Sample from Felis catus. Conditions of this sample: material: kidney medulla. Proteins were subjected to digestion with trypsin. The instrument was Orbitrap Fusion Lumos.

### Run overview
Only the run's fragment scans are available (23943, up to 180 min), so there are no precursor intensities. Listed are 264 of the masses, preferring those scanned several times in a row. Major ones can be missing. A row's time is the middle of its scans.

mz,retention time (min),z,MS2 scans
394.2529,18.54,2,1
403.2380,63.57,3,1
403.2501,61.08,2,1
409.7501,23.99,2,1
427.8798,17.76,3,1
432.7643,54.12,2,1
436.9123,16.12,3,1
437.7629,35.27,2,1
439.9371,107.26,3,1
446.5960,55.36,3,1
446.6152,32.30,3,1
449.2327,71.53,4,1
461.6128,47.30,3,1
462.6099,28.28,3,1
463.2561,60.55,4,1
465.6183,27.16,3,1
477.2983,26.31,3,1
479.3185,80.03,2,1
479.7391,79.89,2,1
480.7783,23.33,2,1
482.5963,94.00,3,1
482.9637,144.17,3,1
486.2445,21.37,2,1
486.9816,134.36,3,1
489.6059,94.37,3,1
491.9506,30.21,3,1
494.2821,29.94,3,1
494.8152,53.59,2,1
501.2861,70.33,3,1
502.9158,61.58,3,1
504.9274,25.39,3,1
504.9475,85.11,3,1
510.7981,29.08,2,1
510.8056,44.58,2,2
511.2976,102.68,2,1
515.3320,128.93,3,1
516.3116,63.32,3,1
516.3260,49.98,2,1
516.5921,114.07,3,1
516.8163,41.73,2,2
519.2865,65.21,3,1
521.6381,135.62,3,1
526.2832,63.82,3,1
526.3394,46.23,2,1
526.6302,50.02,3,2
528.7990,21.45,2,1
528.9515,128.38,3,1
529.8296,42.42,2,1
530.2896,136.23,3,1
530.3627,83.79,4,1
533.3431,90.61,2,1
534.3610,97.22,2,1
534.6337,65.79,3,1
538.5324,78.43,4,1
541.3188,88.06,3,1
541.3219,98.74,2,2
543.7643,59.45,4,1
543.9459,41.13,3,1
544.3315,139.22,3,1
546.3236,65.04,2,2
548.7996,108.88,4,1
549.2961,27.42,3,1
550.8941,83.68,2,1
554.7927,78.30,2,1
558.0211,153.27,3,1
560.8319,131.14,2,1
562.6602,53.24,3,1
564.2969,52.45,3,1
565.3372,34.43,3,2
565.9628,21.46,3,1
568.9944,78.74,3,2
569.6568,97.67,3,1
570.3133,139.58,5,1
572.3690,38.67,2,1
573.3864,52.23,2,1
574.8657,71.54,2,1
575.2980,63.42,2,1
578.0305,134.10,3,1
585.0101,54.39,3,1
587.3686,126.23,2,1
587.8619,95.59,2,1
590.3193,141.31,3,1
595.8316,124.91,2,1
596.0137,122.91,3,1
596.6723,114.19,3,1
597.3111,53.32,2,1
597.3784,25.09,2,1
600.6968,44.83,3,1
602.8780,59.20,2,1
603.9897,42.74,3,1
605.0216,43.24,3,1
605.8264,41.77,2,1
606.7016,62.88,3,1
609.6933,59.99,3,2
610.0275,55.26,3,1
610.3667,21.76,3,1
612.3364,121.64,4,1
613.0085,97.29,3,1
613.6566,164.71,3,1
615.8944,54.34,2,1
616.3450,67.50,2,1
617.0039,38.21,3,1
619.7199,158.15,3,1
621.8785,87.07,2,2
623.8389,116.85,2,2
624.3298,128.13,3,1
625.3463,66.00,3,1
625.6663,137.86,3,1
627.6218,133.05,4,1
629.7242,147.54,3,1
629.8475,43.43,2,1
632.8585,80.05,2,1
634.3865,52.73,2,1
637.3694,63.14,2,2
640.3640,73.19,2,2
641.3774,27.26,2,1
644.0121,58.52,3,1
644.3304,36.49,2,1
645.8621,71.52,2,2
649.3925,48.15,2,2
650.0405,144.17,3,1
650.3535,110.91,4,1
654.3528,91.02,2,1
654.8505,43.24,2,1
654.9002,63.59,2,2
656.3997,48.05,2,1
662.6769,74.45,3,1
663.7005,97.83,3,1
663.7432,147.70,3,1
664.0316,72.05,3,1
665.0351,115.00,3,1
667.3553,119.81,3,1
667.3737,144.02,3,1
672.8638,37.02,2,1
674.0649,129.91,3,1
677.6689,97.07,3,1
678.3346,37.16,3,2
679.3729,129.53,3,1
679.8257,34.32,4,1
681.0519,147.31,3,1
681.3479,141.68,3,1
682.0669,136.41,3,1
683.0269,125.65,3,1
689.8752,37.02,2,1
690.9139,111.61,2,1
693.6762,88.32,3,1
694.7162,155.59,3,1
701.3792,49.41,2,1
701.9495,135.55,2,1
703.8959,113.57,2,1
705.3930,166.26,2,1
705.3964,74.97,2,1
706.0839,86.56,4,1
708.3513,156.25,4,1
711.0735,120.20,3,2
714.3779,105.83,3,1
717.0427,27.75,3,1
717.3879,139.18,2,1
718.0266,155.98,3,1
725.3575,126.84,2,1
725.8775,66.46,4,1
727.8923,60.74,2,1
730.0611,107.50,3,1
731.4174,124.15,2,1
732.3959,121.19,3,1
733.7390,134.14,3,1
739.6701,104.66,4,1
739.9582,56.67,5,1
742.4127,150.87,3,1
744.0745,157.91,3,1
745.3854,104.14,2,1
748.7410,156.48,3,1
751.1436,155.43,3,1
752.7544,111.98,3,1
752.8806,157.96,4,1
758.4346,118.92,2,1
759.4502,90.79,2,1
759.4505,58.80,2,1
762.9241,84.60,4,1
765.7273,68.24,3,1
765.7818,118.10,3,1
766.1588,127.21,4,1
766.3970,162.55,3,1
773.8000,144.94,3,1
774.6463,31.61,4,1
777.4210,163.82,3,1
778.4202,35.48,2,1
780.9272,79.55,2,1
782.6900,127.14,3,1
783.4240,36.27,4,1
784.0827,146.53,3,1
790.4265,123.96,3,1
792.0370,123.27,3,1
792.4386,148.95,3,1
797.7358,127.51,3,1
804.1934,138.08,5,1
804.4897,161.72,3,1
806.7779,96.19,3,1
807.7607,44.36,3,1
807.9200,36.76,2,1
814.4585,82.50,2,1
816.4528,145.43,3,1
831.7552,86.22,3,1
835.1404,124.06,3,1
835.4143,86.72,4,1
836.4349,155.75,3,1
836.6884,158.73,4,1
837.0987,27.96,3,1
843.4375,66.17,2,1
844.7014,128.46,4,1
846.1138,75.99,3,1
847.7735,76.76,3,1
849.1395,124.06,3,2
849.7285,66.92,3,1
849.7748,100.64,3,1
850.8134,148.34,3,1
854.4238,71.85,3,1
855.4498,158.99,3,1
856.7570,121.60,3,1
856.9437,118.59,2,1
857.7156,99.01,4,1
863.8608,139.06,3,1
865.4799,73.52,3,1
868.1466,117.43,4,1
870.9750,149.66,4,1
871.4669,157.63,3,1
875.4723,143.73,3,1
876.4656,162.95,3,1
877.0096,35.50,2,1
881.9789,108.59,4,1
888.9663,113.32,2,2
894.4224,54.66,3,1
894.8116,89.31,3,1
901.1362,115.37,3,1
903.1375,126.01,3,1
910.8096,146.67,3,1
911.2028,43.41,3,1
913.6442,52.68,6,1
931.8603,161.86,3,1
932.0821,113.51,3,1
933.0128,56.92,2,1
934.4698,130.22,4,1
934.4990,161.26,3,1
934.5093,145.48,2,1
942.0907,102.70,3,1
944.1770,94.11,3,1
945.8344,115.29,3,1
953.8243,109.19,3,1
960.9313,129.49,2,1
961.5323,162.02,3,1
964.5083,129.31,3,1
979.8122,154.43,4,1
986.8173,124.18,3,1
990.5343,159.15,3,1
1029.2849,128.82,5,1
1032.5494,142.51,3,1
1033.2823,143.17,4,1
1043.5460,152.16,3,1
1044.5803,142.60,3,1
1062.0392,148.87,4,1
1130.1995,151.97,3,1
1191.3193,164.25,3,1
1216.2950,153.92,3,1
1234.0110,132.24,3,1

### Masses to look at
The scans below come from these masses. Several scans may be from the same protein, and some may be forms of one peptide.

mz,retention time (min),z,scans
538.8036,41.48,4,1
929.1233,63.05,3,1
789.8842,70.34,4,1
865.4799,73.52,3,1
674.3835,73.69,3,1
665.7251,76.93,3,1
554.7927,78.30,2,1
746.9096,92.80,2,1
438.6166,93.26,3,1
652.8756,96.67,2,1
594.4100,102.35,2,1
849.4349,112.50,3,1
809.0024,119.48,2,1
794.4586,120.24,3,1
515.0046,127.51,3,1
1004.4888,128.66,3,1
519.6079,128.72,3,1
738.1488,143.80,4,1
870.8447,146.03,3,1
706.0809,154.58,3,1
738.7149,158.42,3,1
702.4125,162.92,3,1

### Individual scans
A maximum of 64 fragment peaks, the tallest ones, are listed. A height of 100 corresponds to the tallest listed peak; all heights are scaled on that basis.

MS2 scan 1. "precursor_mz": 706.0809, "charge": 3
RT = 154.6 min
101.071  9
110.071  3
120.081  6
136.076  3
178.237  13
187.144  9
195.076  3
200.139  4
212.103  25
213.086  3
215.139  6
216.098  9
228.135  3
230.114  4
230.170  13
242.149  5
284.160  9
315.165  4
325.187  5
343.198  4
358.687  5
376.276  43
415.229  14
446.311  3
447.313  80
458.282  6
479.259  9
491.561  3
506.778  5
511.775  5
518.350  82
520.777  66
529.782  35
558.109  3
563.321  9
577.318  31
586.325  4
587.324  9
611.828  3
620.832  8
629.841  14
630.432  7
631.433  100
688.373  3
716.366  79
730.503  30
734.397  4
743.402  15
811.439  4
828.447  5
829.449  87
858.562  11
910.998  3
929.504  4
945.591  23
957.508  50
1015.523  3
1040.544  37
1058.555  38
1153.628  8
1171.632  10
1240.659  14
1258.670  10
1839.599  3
Peak assignments:
y1	376.276
y2	447.313
y3	518.350
y4	631.433
y5	730.503
y6	858.562
y7	945.591
b2	458.282
b3	587.324
b4	716.366
b5	829.449
b6	957.508
b7	1058.555
b8	1171.632
b9	1258.670
b5-H2O	811.439
b7-H2O	1040.544
b8-H2O	1153.628
b9-H2O	1240.659
a4	688.373
int. TL-CO	187.144
int. QV-CO	200.139
int. QT-H2O	212.103
int. TL	215.139
int. SQ	216.098
int. QV	228.135
int. QT	230.114
int. IQ	242.149
int. SQV	315.165
int. IQT-H2O	325.187
int. IQT	343.198
imm. Q	101.071
intact tag	230.170
Best candidate: [TMT6plex]-VEEEIQTLSQVLAAK[TMT6plex]
Probability correct: 99%

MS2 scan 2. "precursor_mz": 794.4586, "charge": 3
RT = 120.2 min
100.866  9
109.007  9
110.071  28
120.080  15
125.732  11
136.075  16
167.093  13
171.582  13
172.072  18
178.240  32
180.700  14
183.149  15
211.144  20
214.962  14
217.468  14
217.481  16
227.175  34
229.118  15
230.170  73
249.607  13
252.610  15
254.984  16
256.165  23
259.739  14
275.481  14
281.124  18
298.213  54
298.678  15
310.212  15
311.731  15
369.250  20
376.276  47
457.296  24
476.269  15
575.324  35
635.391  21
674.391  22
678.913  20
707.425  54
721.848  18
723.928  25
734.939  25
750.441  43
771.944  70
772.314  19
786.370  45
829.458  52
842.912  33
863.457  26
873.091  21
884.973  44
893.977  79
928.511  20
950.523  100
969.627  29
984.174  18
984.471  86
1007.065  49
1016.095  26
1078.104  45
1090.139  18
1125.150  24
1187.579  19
Peak assignments:
y1	376.276
y7	969.627
y10^2	635.391
y11^2	678.913
y12^2	707.425
y13^2	771.944
y14^2	829.458
y15^2	893.977
y16^2	950.523
y17^2	1007.065
y19^2	1078.104
b2	227.175
b3	298.213
b4	369.250
y15-H2O^2	884.973
int. PL-CO	183.149
int. PL	211.144
int. LAA	256.165
intact tag	230.170
Best candidate: LLAALLEDEGSSGRPLLQAAK[TMT6plex]
Probability correct: 99%

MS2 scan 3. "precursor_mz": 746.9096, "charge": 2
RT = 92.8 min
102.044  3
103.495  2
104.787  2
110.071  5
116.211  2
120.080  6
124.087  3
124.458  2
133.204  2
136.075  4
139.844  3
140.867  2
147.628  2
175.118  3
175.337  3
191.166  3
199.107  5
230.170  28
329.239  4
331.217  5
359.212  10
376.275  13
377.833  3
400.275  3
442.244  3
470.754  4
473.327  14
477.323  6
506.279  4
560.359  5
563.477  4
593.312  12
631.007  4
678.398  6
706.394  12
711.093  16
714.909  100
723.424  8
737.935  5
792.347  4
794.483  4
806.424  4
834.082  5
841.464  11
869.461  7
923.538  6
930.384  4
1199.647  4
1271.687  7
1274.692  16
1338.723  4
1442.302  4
Peak assignments:
y1	376.275
y2	477.323
b1	359.212
b2	506.279
b3	593.312
b4	706.394
b5	869.461
y3-CH4SO	560.359
y4-CH4SO	723.424
y5-NH3^2	442.244
y6-CH4SO	923.538
a1	331.217
a4	678.398
a5	841.464
parent-CH4SO^2	714.909
imm. F	120.080
imm. Y	136.075
intact tag	230.170
Best candidate: [TMT6plex]-EFSIYM[Oxidation]TK[TMT6plex]
Probability correct: 99%

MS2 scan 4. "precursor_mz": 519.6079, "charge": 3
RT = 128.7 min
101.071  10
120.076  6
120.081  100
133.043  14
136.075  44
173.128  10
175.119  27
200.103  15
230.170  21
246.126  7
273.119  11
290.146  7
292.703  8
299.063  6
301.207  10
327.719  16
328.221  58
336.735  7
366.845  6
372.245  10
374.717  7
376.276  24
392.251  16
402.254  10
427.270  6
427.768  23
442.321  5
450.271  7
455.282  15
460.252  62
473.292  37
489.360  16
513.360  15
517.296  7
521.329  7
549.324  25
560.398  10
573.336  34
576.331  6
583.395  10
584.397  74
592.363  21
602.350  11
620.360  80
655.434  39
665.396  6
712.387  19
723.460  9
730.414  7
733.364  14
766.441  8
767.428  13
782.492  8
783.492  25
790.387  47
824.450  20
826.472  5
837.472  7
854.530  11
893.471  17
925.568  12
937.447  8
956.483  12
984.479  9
Peak assignments:
y1	175.119
y2	290.146
y4	460.252
y5	573.336
y6	733.364
y7	790.387
y8	937.447
b1	301.207
b2	372.245
b3	473.292
b4	620.360
b5	767.428
b6	824.450
b7	984.479
y2-NH3	273.119
b3-H2O	455.282
b4-H2O	602.350
a4	592.363
a7	956.483
imm. F	120.081
imm. C(cam)	133.043
intact tag	230.170
Best candidate: [TMT6plex]-AATFFGC[Carbamidomethyl]IGIDR
Probability correct: 99%

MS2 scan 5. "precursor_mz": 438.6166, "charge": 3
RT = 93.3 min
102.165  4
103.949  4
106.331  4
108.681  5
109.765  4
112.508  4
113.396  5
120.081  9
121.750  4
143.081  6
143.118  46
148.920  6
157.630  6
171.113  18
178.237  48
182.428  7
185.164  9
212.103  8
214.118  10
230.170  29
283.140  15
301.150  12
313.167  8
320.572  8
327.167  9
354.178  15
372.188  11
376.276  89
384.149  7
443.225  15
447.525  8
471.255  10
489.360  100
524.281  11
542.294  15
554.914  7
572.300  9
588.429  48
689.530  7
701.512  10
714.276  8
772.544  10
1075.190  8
Peak assignments:
y1	376.276
y2	489.360
y3	588.429
y4	701.512
y5	772.544
b2	171.113
b6	471.255
b7	542.294
b7-H2O	524.281
a2	143.118
int. AA	143.081
int. AAA	214.118
int. ASAA	301.150
intact tag	230.170
Best candidate: AVASAAAALVLK[TMT6plex]
Probability correct: 99%

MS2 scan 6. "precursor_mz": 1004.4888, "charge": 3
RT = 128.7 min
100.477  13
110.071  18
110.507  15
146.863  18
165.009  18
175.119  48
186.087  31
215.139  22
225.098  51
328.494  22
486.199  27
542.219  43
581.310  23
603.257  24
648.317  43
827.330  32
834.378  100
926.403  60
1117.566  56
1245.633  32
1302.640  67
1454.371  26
Peak assignments:
y1	175.119
y5	648.317
y7	834.378
y10	1117.566
y11	1245.633
y12	1302.640
b2	225.098
b5	542.219
b8	827.330
b9	926.403
int. GQ	186.087
int. LT	215.139
imm. H	110.071
Best candidate: SHSTEPGMVLTLGQGDVGQLGLGENVMER
Probability correct: 90%

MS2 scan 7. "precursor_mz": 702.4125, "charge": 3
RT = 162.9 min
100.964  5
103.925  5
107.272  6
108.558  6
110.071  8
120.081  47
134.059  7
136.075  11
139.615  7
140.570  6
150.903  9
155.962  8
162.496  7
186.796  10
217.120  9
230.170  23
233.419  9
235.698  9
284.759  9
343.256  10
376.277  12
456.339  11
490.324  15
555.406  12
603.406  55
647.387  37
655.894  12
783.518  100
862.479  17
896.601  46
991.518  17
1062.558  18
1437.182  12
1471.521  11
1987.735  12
Peak assignments:
y5	647.387
y7	862.479
y8	991.518
y9	1062.558
b1	343.256
b2	456.339
b3	555.406
b5	783.518
b6	896.601
imm. F	120.081
imm. Y	136.075
intact tag	230.170
Best candidate: [TMT6plex]-LLVLDLFAESQPVYIR
Probability correct: 99%

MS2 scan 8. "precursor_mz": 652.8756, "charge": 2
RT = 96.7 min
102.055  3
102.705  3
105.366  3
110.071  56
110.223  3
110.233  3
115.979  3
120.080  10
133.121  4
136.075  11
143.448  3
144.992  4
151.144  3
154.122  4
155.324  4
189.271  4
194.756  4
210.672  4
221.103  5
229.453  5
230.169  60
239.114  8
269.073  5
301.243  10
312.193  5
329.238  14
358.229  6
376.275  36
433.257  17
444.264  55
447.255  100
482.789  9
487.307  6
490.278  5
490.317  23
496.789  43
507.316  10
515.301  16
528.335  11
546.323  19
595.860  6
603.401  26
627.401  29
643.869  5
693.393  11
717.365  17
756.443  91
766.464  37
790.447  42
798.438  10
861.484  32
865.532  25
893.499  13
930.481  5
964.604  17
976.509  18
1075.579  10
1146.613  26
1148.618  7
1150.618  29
Peak assignments:
y1	376.275
y2	507.316
y3	693.393
y4	790.447
y5	861.484
y6	976.509
b1	329.238
b2	444.264
b3	515.301
b5	798.438
a1	301.243
a3	487.307
parent-H2O^2	643.869
intact tag	230.169
Best candidate: [TMT6plex]-VDAPWMK[TMT6plex]
Probability correct: 99%
Looks chimeric with: [TMT6plex]-QIGVEHVVVYINK[TMT6plex] (3+), giving y2 490.317, b3 528.335, y3 603.401, b4 627.401, b5 756.443, y4 766.464, y5 865.532, b6 893.499, y6 964.604

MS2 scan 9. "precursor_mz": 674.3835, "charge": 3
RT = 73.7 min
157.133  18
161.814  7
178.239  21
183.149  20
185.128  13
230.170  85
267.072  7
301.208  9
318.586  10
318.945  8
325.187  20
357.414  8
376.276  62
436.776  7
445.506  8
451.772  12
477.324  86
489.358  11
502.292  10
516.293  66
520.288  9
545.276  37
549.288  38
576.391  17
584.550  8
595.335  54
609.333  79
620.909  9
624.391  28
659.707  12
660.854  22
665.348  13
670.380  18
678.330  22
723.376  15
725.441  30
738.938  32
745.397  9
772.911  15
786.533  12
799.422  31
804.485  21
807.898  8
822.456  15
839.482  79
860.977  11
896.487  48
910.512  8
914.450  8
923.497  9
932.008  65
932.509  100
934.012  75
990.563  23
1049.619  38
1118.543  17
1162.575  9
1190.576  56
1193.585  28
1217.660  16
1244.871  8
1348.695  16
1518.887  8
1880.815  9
Peak assignments:
y1	376.276
y2	477.324
y3	576.391
y5	804.485
y6	990.563
y8^2	738.938
y10^2	860.977
b1	301.208
b3	545.276
b4^2	451.772
b5^2	516.293
b6	1217.660
b6^2	609.333
b7	1348.695
b8^2	723.376
b9^2	772.911
intact tag	230.170
Best candidate: [TMT6plex]-AEDK[TMT6plex]EWMPVTK[TMT6plex]
Probability correct: 99%

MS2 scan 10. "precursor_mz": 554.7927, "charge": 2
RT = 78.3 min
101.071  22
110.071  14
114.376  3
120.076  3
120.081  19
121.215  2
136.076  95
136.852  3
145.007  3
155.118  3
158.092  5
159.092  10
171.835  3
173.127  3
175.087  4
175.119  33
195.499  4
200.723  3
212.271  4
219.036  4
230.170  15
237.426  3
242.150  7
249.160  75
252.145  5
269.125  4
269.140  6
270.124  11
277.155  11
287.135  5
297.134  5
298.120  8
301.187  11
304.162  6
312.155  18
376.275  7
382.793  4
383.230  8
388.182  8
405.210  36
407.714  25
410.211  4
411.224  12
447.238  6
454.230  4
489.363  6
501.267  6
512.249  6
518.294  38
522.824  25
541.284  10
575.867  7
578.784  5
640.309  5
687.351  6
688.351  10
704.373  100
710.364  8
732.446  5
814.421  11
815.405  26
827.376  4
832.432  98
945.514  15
Peak assignments:
y1	175.119
y2	304.162
y4	518.294
y6	832.432
y7	945.514
b2	277.155
b3	405.210
b5	704.373
y1-NH3	158.092
y2-NH3	287.135
y4-NH3	501.267
y6-H2O	814.421
y6-NH3	815.405
y6-H2O^2	407.714
b3-NH3	388.182
b5-NH3	687.351
a2	249.160
int. LQ	242.150
imm. Q	101.071
imm. Y	136.076
imm. W	159.092
Best candidate: YLQWLTER
Probability correct: 99%

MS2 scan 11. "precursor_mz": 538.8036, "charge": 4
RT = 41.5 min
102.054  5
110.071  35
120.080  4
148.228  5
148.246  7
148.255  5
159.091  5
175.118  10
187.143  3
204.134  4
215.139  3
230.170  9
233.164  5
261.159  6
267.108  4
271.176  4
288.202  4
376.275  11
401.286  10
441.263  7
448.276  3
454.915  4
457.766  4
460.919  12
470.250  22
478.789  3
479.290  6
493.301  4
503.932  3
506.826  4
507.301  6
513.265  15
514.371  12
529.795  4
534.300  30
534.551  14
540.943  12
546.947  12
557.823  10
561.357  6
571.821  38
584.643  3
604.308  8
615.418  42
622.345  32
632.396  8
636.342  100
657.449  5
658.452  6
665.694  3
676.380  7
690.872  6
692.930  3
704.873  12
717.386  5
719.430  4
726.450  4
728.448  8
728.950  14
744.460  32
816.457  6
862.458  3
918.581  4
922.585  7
Peak assignments:
y1	175.118
y2	288.202
y3	401.286
y4	514.371
y5	615.418
y6	744.460
y7^2	441.263
b6^2	457.766
b7^2	507.301
b8^2	571.821
b9^2	636.342
b10^2	704.873
b10^3	470.250
b11^3	513.265
b12^3	546.947
b13^3	584.643
y2-NH3	271.176
y6-H2O	726.450
parent-H2O^4	534.300
parent-NH3^4	534.551
int. TL-CO	187.143
int. TL	215.139
int. EH	267.108
imm. E	102.054
imm. H	110.071
intact tag	230.170
Best candidate: [TMT6plex]-TLREQGVEEHETLLLR
Probability correct: 99%

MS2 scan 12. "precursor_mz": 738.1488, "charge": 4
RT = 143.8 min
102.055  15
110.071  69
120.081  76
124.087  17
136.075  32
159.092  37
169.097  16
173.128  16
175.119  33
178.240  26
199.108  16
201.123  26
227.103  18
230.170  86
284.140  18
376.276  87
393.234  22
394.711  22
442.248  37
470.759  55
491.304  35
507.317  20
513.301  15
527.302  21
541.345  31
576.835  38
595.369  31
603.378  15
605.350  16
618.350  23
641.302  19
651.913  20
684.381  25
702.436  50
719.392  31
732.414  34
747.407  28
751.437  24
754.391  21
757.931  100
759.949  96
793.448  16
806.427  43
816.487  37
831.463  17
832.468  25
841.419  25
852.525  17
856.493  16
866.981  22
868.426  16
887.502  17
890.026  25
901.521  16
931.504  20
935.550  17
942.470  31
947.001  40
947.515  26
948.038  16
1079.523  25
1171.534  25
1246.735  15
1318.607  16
Peak assignments:
y1	376.276
y2	491.304
y5	832.468
y6^2	595.369
y7^2	651.913
y8^2	702.436
y9^2	759.949
y10^2	816.487
y11^2	890.026
b5	641.302
b6	754.391
b7	868.426
b10	1171.534
b11	1318.607
y9-NH3^2	751.437
imm. E	102.055
imm. H	110.071
imm. F	120.081
intact tag	230.170
Best candidate: LNEHFLNTSDFLDTIK[TMT6plex]NNLDK[TMT6plex]
Probability correct: 99%

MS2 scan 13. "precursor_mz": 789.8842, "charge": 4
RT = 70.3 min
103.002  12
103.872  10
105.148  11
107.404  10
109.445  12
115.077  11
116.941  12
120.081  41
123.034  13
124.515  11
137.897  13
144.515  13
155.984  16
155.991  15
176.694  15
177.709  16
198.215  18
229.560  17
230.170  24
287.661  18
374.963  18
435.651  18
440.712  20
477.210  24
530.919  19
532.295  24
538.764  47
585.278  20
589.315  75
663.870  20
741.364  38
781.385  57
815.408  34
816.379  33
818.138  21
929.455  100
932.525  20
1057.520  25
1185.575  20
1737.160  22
Peak assignments:
y7	816.379
y9	1057.520
y10	1185.575
y13^2	741.364
y21^3	781.385
b4	532.295
b5	589.315
b7	815.408
b8	929.455
imm. F	120.081
intact tag	230.170
Best candidate: [TMT6plex]-SGASGPENFQVGSMPPAQQQITSGQMHR
Probability correct: 90%

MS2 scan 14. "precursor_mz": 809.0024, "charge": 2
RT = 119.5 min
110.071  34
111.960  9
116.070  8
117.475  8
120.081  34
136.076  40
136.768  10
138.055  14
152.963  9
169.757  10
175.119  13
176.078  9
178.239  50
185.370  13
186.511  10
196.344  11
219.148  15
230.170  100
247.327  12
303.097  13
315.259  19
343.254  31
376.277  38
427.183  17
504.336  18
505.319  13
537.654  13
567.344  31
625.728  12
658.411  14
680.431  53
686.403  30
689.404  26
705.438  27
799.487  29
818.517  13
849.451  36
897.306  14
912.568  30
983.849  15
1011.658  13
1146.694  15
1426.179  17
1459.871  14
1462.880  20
Peak assignments:
y1	376.277
y2	505.319
y4	705.438
y5	818.517
y8	1146.694
b1	343.254
b4	686.403
b5	799.487
b6	912.568
a1	315.259
a4	658.411
intact tag	230.170
Best candidate: [TMT6plex]-LQSQLLSLEK[TMT6plex]
Probability correct: 70%
Runners-up: [TMT6plex]-LQSQLLSIEK[TMT6plex], probability 25%

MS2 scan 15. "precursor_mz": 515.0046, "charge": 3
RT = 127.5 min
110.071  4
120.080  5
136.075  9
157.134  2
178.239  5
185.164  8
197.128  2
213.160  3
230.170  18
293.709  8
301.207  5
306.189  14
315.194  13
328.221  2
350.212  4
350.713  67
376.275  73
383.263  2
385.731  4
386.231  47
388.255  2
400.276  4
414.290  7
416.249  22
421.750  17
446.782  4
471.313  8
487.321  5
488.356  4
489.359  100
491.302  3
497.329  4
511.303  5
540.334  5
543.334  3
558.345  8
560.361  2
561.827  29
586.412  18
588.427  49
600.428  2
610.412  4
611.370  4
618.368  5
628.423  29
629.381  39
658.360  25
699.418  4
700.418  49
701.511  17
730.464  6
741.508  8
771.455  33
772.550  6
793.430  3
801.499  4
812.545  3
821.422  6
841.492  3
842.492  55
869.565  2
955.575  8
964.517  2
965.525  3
Relative to scan 5, the neutral mass is about 229.16 Da heavier. Shared peaks include that scan's y1, y2, y3, y4 and y5. Moved by the same mass: scan 5's b2 to 400.276, b6 to 700.418, b7 to 771.455.
Peak assignments:
y1	376.275
y2	489.359
y3	588.427
y4	701.511
y5	772.550
b1	301.207
b2	400.276
b3	471.313
b4	558.345
b5	629.381
b6	700.418
b7	771.455
b8	842.492
b9	955.575
b4-H2O	540.334
b5-H2O	611.370
int. LV-CO	185.164
int. LV	213.160
intact tag	230.170
Best candidate: [TMT6plex]-AVASAAAALVLK[TMT6plex]
Probability correct: 99%

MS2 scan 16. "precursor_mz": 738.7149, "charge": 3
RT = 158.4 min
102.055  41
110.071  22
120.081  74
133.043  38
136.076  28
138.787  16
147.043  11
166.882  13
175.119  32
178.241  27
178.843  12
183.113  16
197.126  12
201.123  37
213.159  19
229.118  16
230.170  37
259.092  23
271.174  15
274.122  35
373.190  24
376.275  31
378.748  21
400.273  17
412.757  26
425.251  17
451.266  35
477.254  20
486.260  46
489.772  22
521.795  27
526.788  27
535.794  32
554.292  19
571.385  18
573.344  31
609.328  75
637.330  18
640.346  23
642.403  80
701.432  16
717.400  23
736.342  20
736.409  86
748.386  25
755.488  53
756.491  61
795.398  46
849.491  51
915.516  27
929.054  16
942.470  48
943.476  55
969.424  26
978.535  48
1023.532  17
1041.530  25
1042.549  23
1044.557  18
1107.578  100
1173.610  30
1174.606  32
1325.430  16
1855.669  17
Peak assignments:
y1	175.119
y3	451.266
y5	637.330
y7	795.398
y8	942.470
y9	1041.530
b2	400.273
b4	642.403
b5	755.488
b6	915.516
b7	1044.557
b8	1173.610
y9-H2O	1023.532
imm. E	102.055
imm. F	120.081
imm. C(cam)	133.043
imm. Y	136.076
intact tag	230.170
y8 M+1	943.476
b8 M+1	1174.606
Best candidate: [TMT6plex]-GLLELC[Carbamidomethyl]EEVFGTADLYR
Probability correct: 99%

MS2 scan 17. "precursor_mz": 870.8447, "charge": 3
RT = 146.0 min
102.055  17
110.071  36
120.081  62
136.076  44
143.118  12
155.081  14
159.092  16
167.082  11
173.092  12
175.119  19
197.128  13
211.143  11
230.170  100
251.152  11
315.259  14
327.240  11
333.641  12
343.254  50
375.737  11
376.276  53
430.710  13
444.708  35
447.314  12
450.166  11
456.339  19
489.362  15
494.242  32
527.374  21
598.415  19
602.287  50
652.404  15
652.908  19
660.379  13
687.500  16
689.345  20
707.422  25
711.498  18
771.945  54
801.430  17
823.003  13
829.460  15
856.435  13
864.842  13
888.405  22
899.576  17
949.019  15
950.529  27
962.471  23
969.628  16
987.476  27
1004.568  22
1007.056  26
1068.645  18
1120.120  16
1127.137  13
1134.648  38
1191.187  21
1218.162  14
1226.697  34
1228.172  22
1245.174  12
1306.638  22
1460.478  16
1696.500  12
Compared with scan 2, this peptide measures about 229.16 Da heavier. The peaks in common include that scan's y1, y7, y12^2, y13^2, y14^2, y16^2 and y17^2. Moved by the same mass: scan 2's b2 to 456.339, b3 to 527.374, b4 to 598.415.
Peak assignments:
y1	376.276
y2	447.314
y7	969.628
y12^2	707.422
y13^2	771.945
y14^2	829.460
y16^2	950.529
y17^2	1007.056
y20^2	1134.648
b1	343.254
b2	456.339
b3	527.374
b4	598.415
b5	711.498
b8	1068.645
a1	315.259
parent-H2O^3	864.842
imm. E	102.055
intact tag	230.170
Best candidate: [TMT6plex]-LLAALLEDEGSSGRPLLQAAK[TMT6plex]
Probability correct: 99%

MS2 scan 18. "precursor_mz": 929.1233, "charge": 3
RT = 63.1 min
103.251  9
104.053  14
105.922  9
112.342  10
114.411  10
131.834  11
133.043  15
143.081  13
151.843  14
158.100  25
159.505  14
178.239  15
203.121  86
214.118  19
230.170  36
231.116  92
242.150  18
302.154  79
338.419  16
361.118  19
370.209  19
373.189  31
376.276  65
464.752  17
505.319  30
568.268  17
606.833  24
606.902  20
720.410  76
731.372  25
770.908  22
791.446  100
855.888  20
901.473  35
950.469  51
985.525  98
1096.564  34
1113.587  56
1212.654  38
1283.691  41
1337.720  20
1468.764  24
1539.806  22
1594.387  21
Peak assignments:
y1	376.276
y2	505.319
y4	720.410
y5	791.446
y6^2	464.752
y7	985.525
y8	1113.587
y9	1212.654
y9^2	606.833
y10	1283.691
y12	1468.764
y13	1539.806
y16^2	950.469
b2	231.116
b3	302.154
b4	373.189
y8-NH3	1096.564
a2	203.121
int. AA	143.081
int. AAA	214.118
int. VAA	242.150
int. C[Carbamidomethyl]EA	361.118
int. AAVQ	370.209
imm. M	104.053
imm. C(cam)	133.043
intact tag	230.170
Best candidate: MVAAATNNLC[Carbamidomethyl]EAANAAVQGHASQEK[TMT6plex]
Probability correct: 99%

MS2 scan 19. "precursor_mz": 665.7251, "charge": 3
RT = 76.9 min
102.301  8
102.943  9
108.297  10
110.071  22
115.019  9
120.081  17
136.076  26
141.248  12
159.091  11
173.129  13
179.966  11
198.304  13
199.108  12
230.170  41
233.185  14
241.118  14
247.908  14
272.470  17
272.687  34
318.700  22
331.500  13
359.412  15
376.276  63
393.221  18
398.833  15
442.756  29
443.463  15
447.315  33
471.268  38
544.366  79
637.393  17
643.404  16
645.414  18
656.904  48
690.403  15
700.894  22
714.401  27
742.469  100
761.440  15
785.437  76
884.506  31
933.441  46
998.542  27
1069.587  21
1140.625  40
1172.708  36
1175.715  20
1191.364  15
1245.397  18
Peak assignments:
y1	376.276
y2	447.315
y3	544.366
y3^2	272.687
y4	645.414
y5	742.469
b4	714.401
b5	785.437
b6	884.506
b8	998.542
b9	1069.587
b10	1140.625
int. PT	199.108
intact tag	230.170
Best candidate: [TMT6plex]-QQEVAVGGAALPTPAK[TMT6plex]
Probability correct: 99%

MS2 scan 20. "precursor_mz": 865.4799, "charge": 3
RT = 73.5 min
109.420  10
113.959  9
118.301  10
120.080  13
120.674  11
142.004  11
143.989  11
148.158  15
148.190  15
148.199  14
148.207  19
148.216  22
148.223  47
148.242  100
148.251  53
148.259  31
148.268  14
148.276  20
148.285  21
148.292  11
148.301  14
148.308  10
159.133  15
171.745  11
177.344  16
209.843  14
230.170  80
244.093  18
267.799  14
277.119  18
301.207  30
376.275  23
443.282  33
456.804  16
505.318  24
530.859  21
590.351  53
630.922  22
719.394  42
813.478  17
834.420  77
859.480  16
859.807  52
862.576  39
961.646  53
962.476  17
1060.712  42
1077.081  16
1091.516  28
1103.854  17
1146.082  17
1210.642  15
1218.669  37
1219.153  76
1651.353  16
Peak assignments:
y1	376.275
y2	505.318
y3	862.576
y4	961.646
y5	1060.712
y5^2	530.859
y7^2	630.922
b1	301.207
b3	443.282
b4	590.351
b5	719.394
b6	834.420
b7	962.476
b8	1091.516
parent-H2O^3	859.480
parent-NH3^3	859.807
imm. F	120.080
intact tag	230.170
Best candidate: [TMT6plex]-AAAFEDQENETVVVK[TMT6plex]EK[TMT6plex]
Probability correct: 99%

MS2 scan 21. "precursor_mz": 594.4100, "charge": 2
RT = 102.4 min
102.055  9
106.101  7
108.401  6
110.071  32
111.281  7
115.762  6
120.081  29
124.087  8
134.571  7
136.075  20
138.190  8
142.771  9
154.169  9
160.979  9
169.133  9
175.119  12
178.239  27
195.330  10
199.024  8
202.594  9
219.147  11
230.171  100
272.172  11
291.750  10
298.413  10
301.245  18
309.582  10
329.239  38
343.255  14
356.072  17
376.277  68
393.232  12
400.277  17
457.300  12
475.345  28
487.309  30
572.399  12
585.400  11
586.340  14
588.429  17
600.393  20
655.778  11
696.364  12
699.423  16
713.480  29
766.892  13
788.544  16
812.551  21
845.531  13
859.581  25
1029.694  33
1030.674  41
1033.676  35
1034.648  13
Peak assignments:
y1	376.277
y2	475.345
y3	588.429
y5	788.544
y6	859.581
b1	329.239
b2	400.277
b3	487.309
b4	600.393
b5	713.480
b6	812.551
a1	301.245
a4	572.399
parent-H2O^2	585.400
intact tag	230.171
Best candidate: [TMT6plex]-VASLLVK[TMT6plex]
Probability correct: 99%

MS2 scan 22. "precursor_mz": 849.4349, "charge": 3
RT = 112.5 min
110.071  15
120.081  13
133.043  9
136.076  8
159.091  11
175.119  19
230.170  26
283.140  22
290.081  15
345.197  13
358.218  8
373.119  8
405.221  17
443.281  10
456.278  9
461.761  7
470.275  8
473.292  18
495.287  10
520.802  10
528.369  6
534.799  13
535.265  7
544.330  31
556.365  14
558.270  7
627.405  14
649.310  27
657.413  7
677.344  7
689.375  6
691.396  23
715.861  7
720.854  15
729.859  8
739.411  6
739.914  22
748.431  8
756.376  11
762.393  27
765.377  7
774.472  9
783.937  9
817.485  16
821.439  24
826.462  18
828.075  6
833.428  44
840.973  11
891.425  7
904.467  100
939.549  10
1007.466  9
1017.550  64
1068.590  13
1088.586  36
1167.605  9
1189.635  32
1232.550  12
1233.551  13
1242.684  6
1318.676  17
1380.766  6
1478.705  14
Peak assignments:
y1	175.119
y4	535.265
y5	649.310
y6	762.393
y7	833.428
y8	904.467
y9	1017.550
y10	1088.586
y11	1189.635
y12	1318.676
y13	1478.705
b2	473.292
b3	544.330
b6	826.462
b7	939.549
b7^2	470.275
b8	1068.590
b8^2	534.799
b11^2	729.859
b12^2	765.377
b6-NH3^2	405.221
b7-NH3^2	461.761
b11-H2O^2	720.854
b12-H2O^2	756.376
int. PGQ	283.140
int. EC[Carbamidomethyl]	290.081
imm. C(cam)	133.043
intact tag	230.170
Best candidate: DK[TMT6plex]APGQLEC[Carbamidomethyl]ETAIAALNSC[Carbamidomethyl]LR
Probability correct: 99%

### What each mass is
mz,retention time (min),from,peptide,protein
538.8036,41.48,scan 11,[TMT6plex]-TLREQGVEEHETLLLR,TLN1
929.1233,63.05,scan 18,MVAAATNNLC[Carbamidomethyl]EAANAAVQGHASQEK[TMT6plex],TLN1
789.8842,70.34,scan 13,[TMT6plex]-SGASGPENFQVGSMPPAQQQITSGQMHR,TLN1
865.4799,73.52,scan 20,[TMT6plex]-AAAFEDQENETVVVK[TMT6plex]EK[TMT6plex],TLN1
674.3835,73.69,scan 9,[TMT6plex]-AEDK[TMT6plex]EWMPVTK[TMT6plex],RPS2
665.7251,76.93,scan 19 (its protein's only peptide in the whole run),[TMT6plex]-QQEVAVGGAALPTPAK[TMT6plex],ACBD3 (rests on one peptide)
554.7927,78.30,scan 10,YLQWLTER,DAO
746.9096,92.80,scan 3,[TMT6plex]-EFSIYM[Oxidation]TK[TMT6plex],GOT2
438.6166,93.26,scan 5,AVASAAAALVLK[TMT6plex],TLN1
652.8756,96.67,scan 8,[TMT6plex]-VDAPWMK[TMT6plex],DAO
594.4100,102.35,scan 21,[TMT6plex]-VASLLVK[TMT6plex],HPRT1
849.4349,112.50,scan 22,DK[TMT6plex]APGQLEC[Carbamidomethyl]ETAIAALNSC[Carbamidomethyl]LR,TLN1
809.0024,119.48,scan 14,[TMT6plex]-LQSQLLSLEK[TMT6plex] (I or L uncertain),DNM2
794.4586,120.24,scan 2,LLAALLEDEGSSGRPLLQAAK[TMT6plex],TLN1
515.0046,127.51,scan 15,[TMT6plex]-AVASAAAALVLK[TMT6plex],TLN1
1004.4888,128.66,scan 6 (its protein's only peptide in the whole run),SHSTEPGMVLTLGQGDVGQLGLGENVMER,RCC1 (rests on one peptide)
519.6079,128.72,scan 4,[TMT6plex]-AATFFGC[Carbamidomethyl]IGIDR,ADK
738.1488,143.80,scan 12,LNEHFLNTSDFLDTIK[TMT6plex]NNLDK[TMT6plex],IDH2
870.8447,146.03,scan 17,[TMT6plex]-LLAALLEDEGSSGRPLLQAAK[TMT6plex],TLN1
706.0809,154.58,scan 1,[TMT6plex]-VEEEIQTLSQVLAAK[TMT6plex],TPD52
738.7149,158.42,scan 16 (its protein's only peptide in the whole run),[TMT6plex]-GLLELC[Carbamidomethyl]EEVFGTADLYR,DNAJC9 (rests on one peptide)
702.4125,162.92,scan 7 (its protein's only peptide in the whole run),[TMT6plex]-LLVLDLFAESQPVYIR,NAGLU (rests on one peptide)

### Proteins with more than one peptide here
- Scans 2, 5, 11, 13, 15, 17, 18, 20 and 22: 7 peptides of Talin 1 (TLN1, A0ABI7X3Y4). These scans cover residues 179-194, 455-482, 593-613, 691-702, 1670-1690, 2416-2440 and 2494-2510 of its 2558 residues.
- Scans 8 and 10: 2 peptides of D-amino-acid oxidase (DAO, A0ABI8ACL7). These scans cover residues 144-151 and 305-311 of its 447 residues.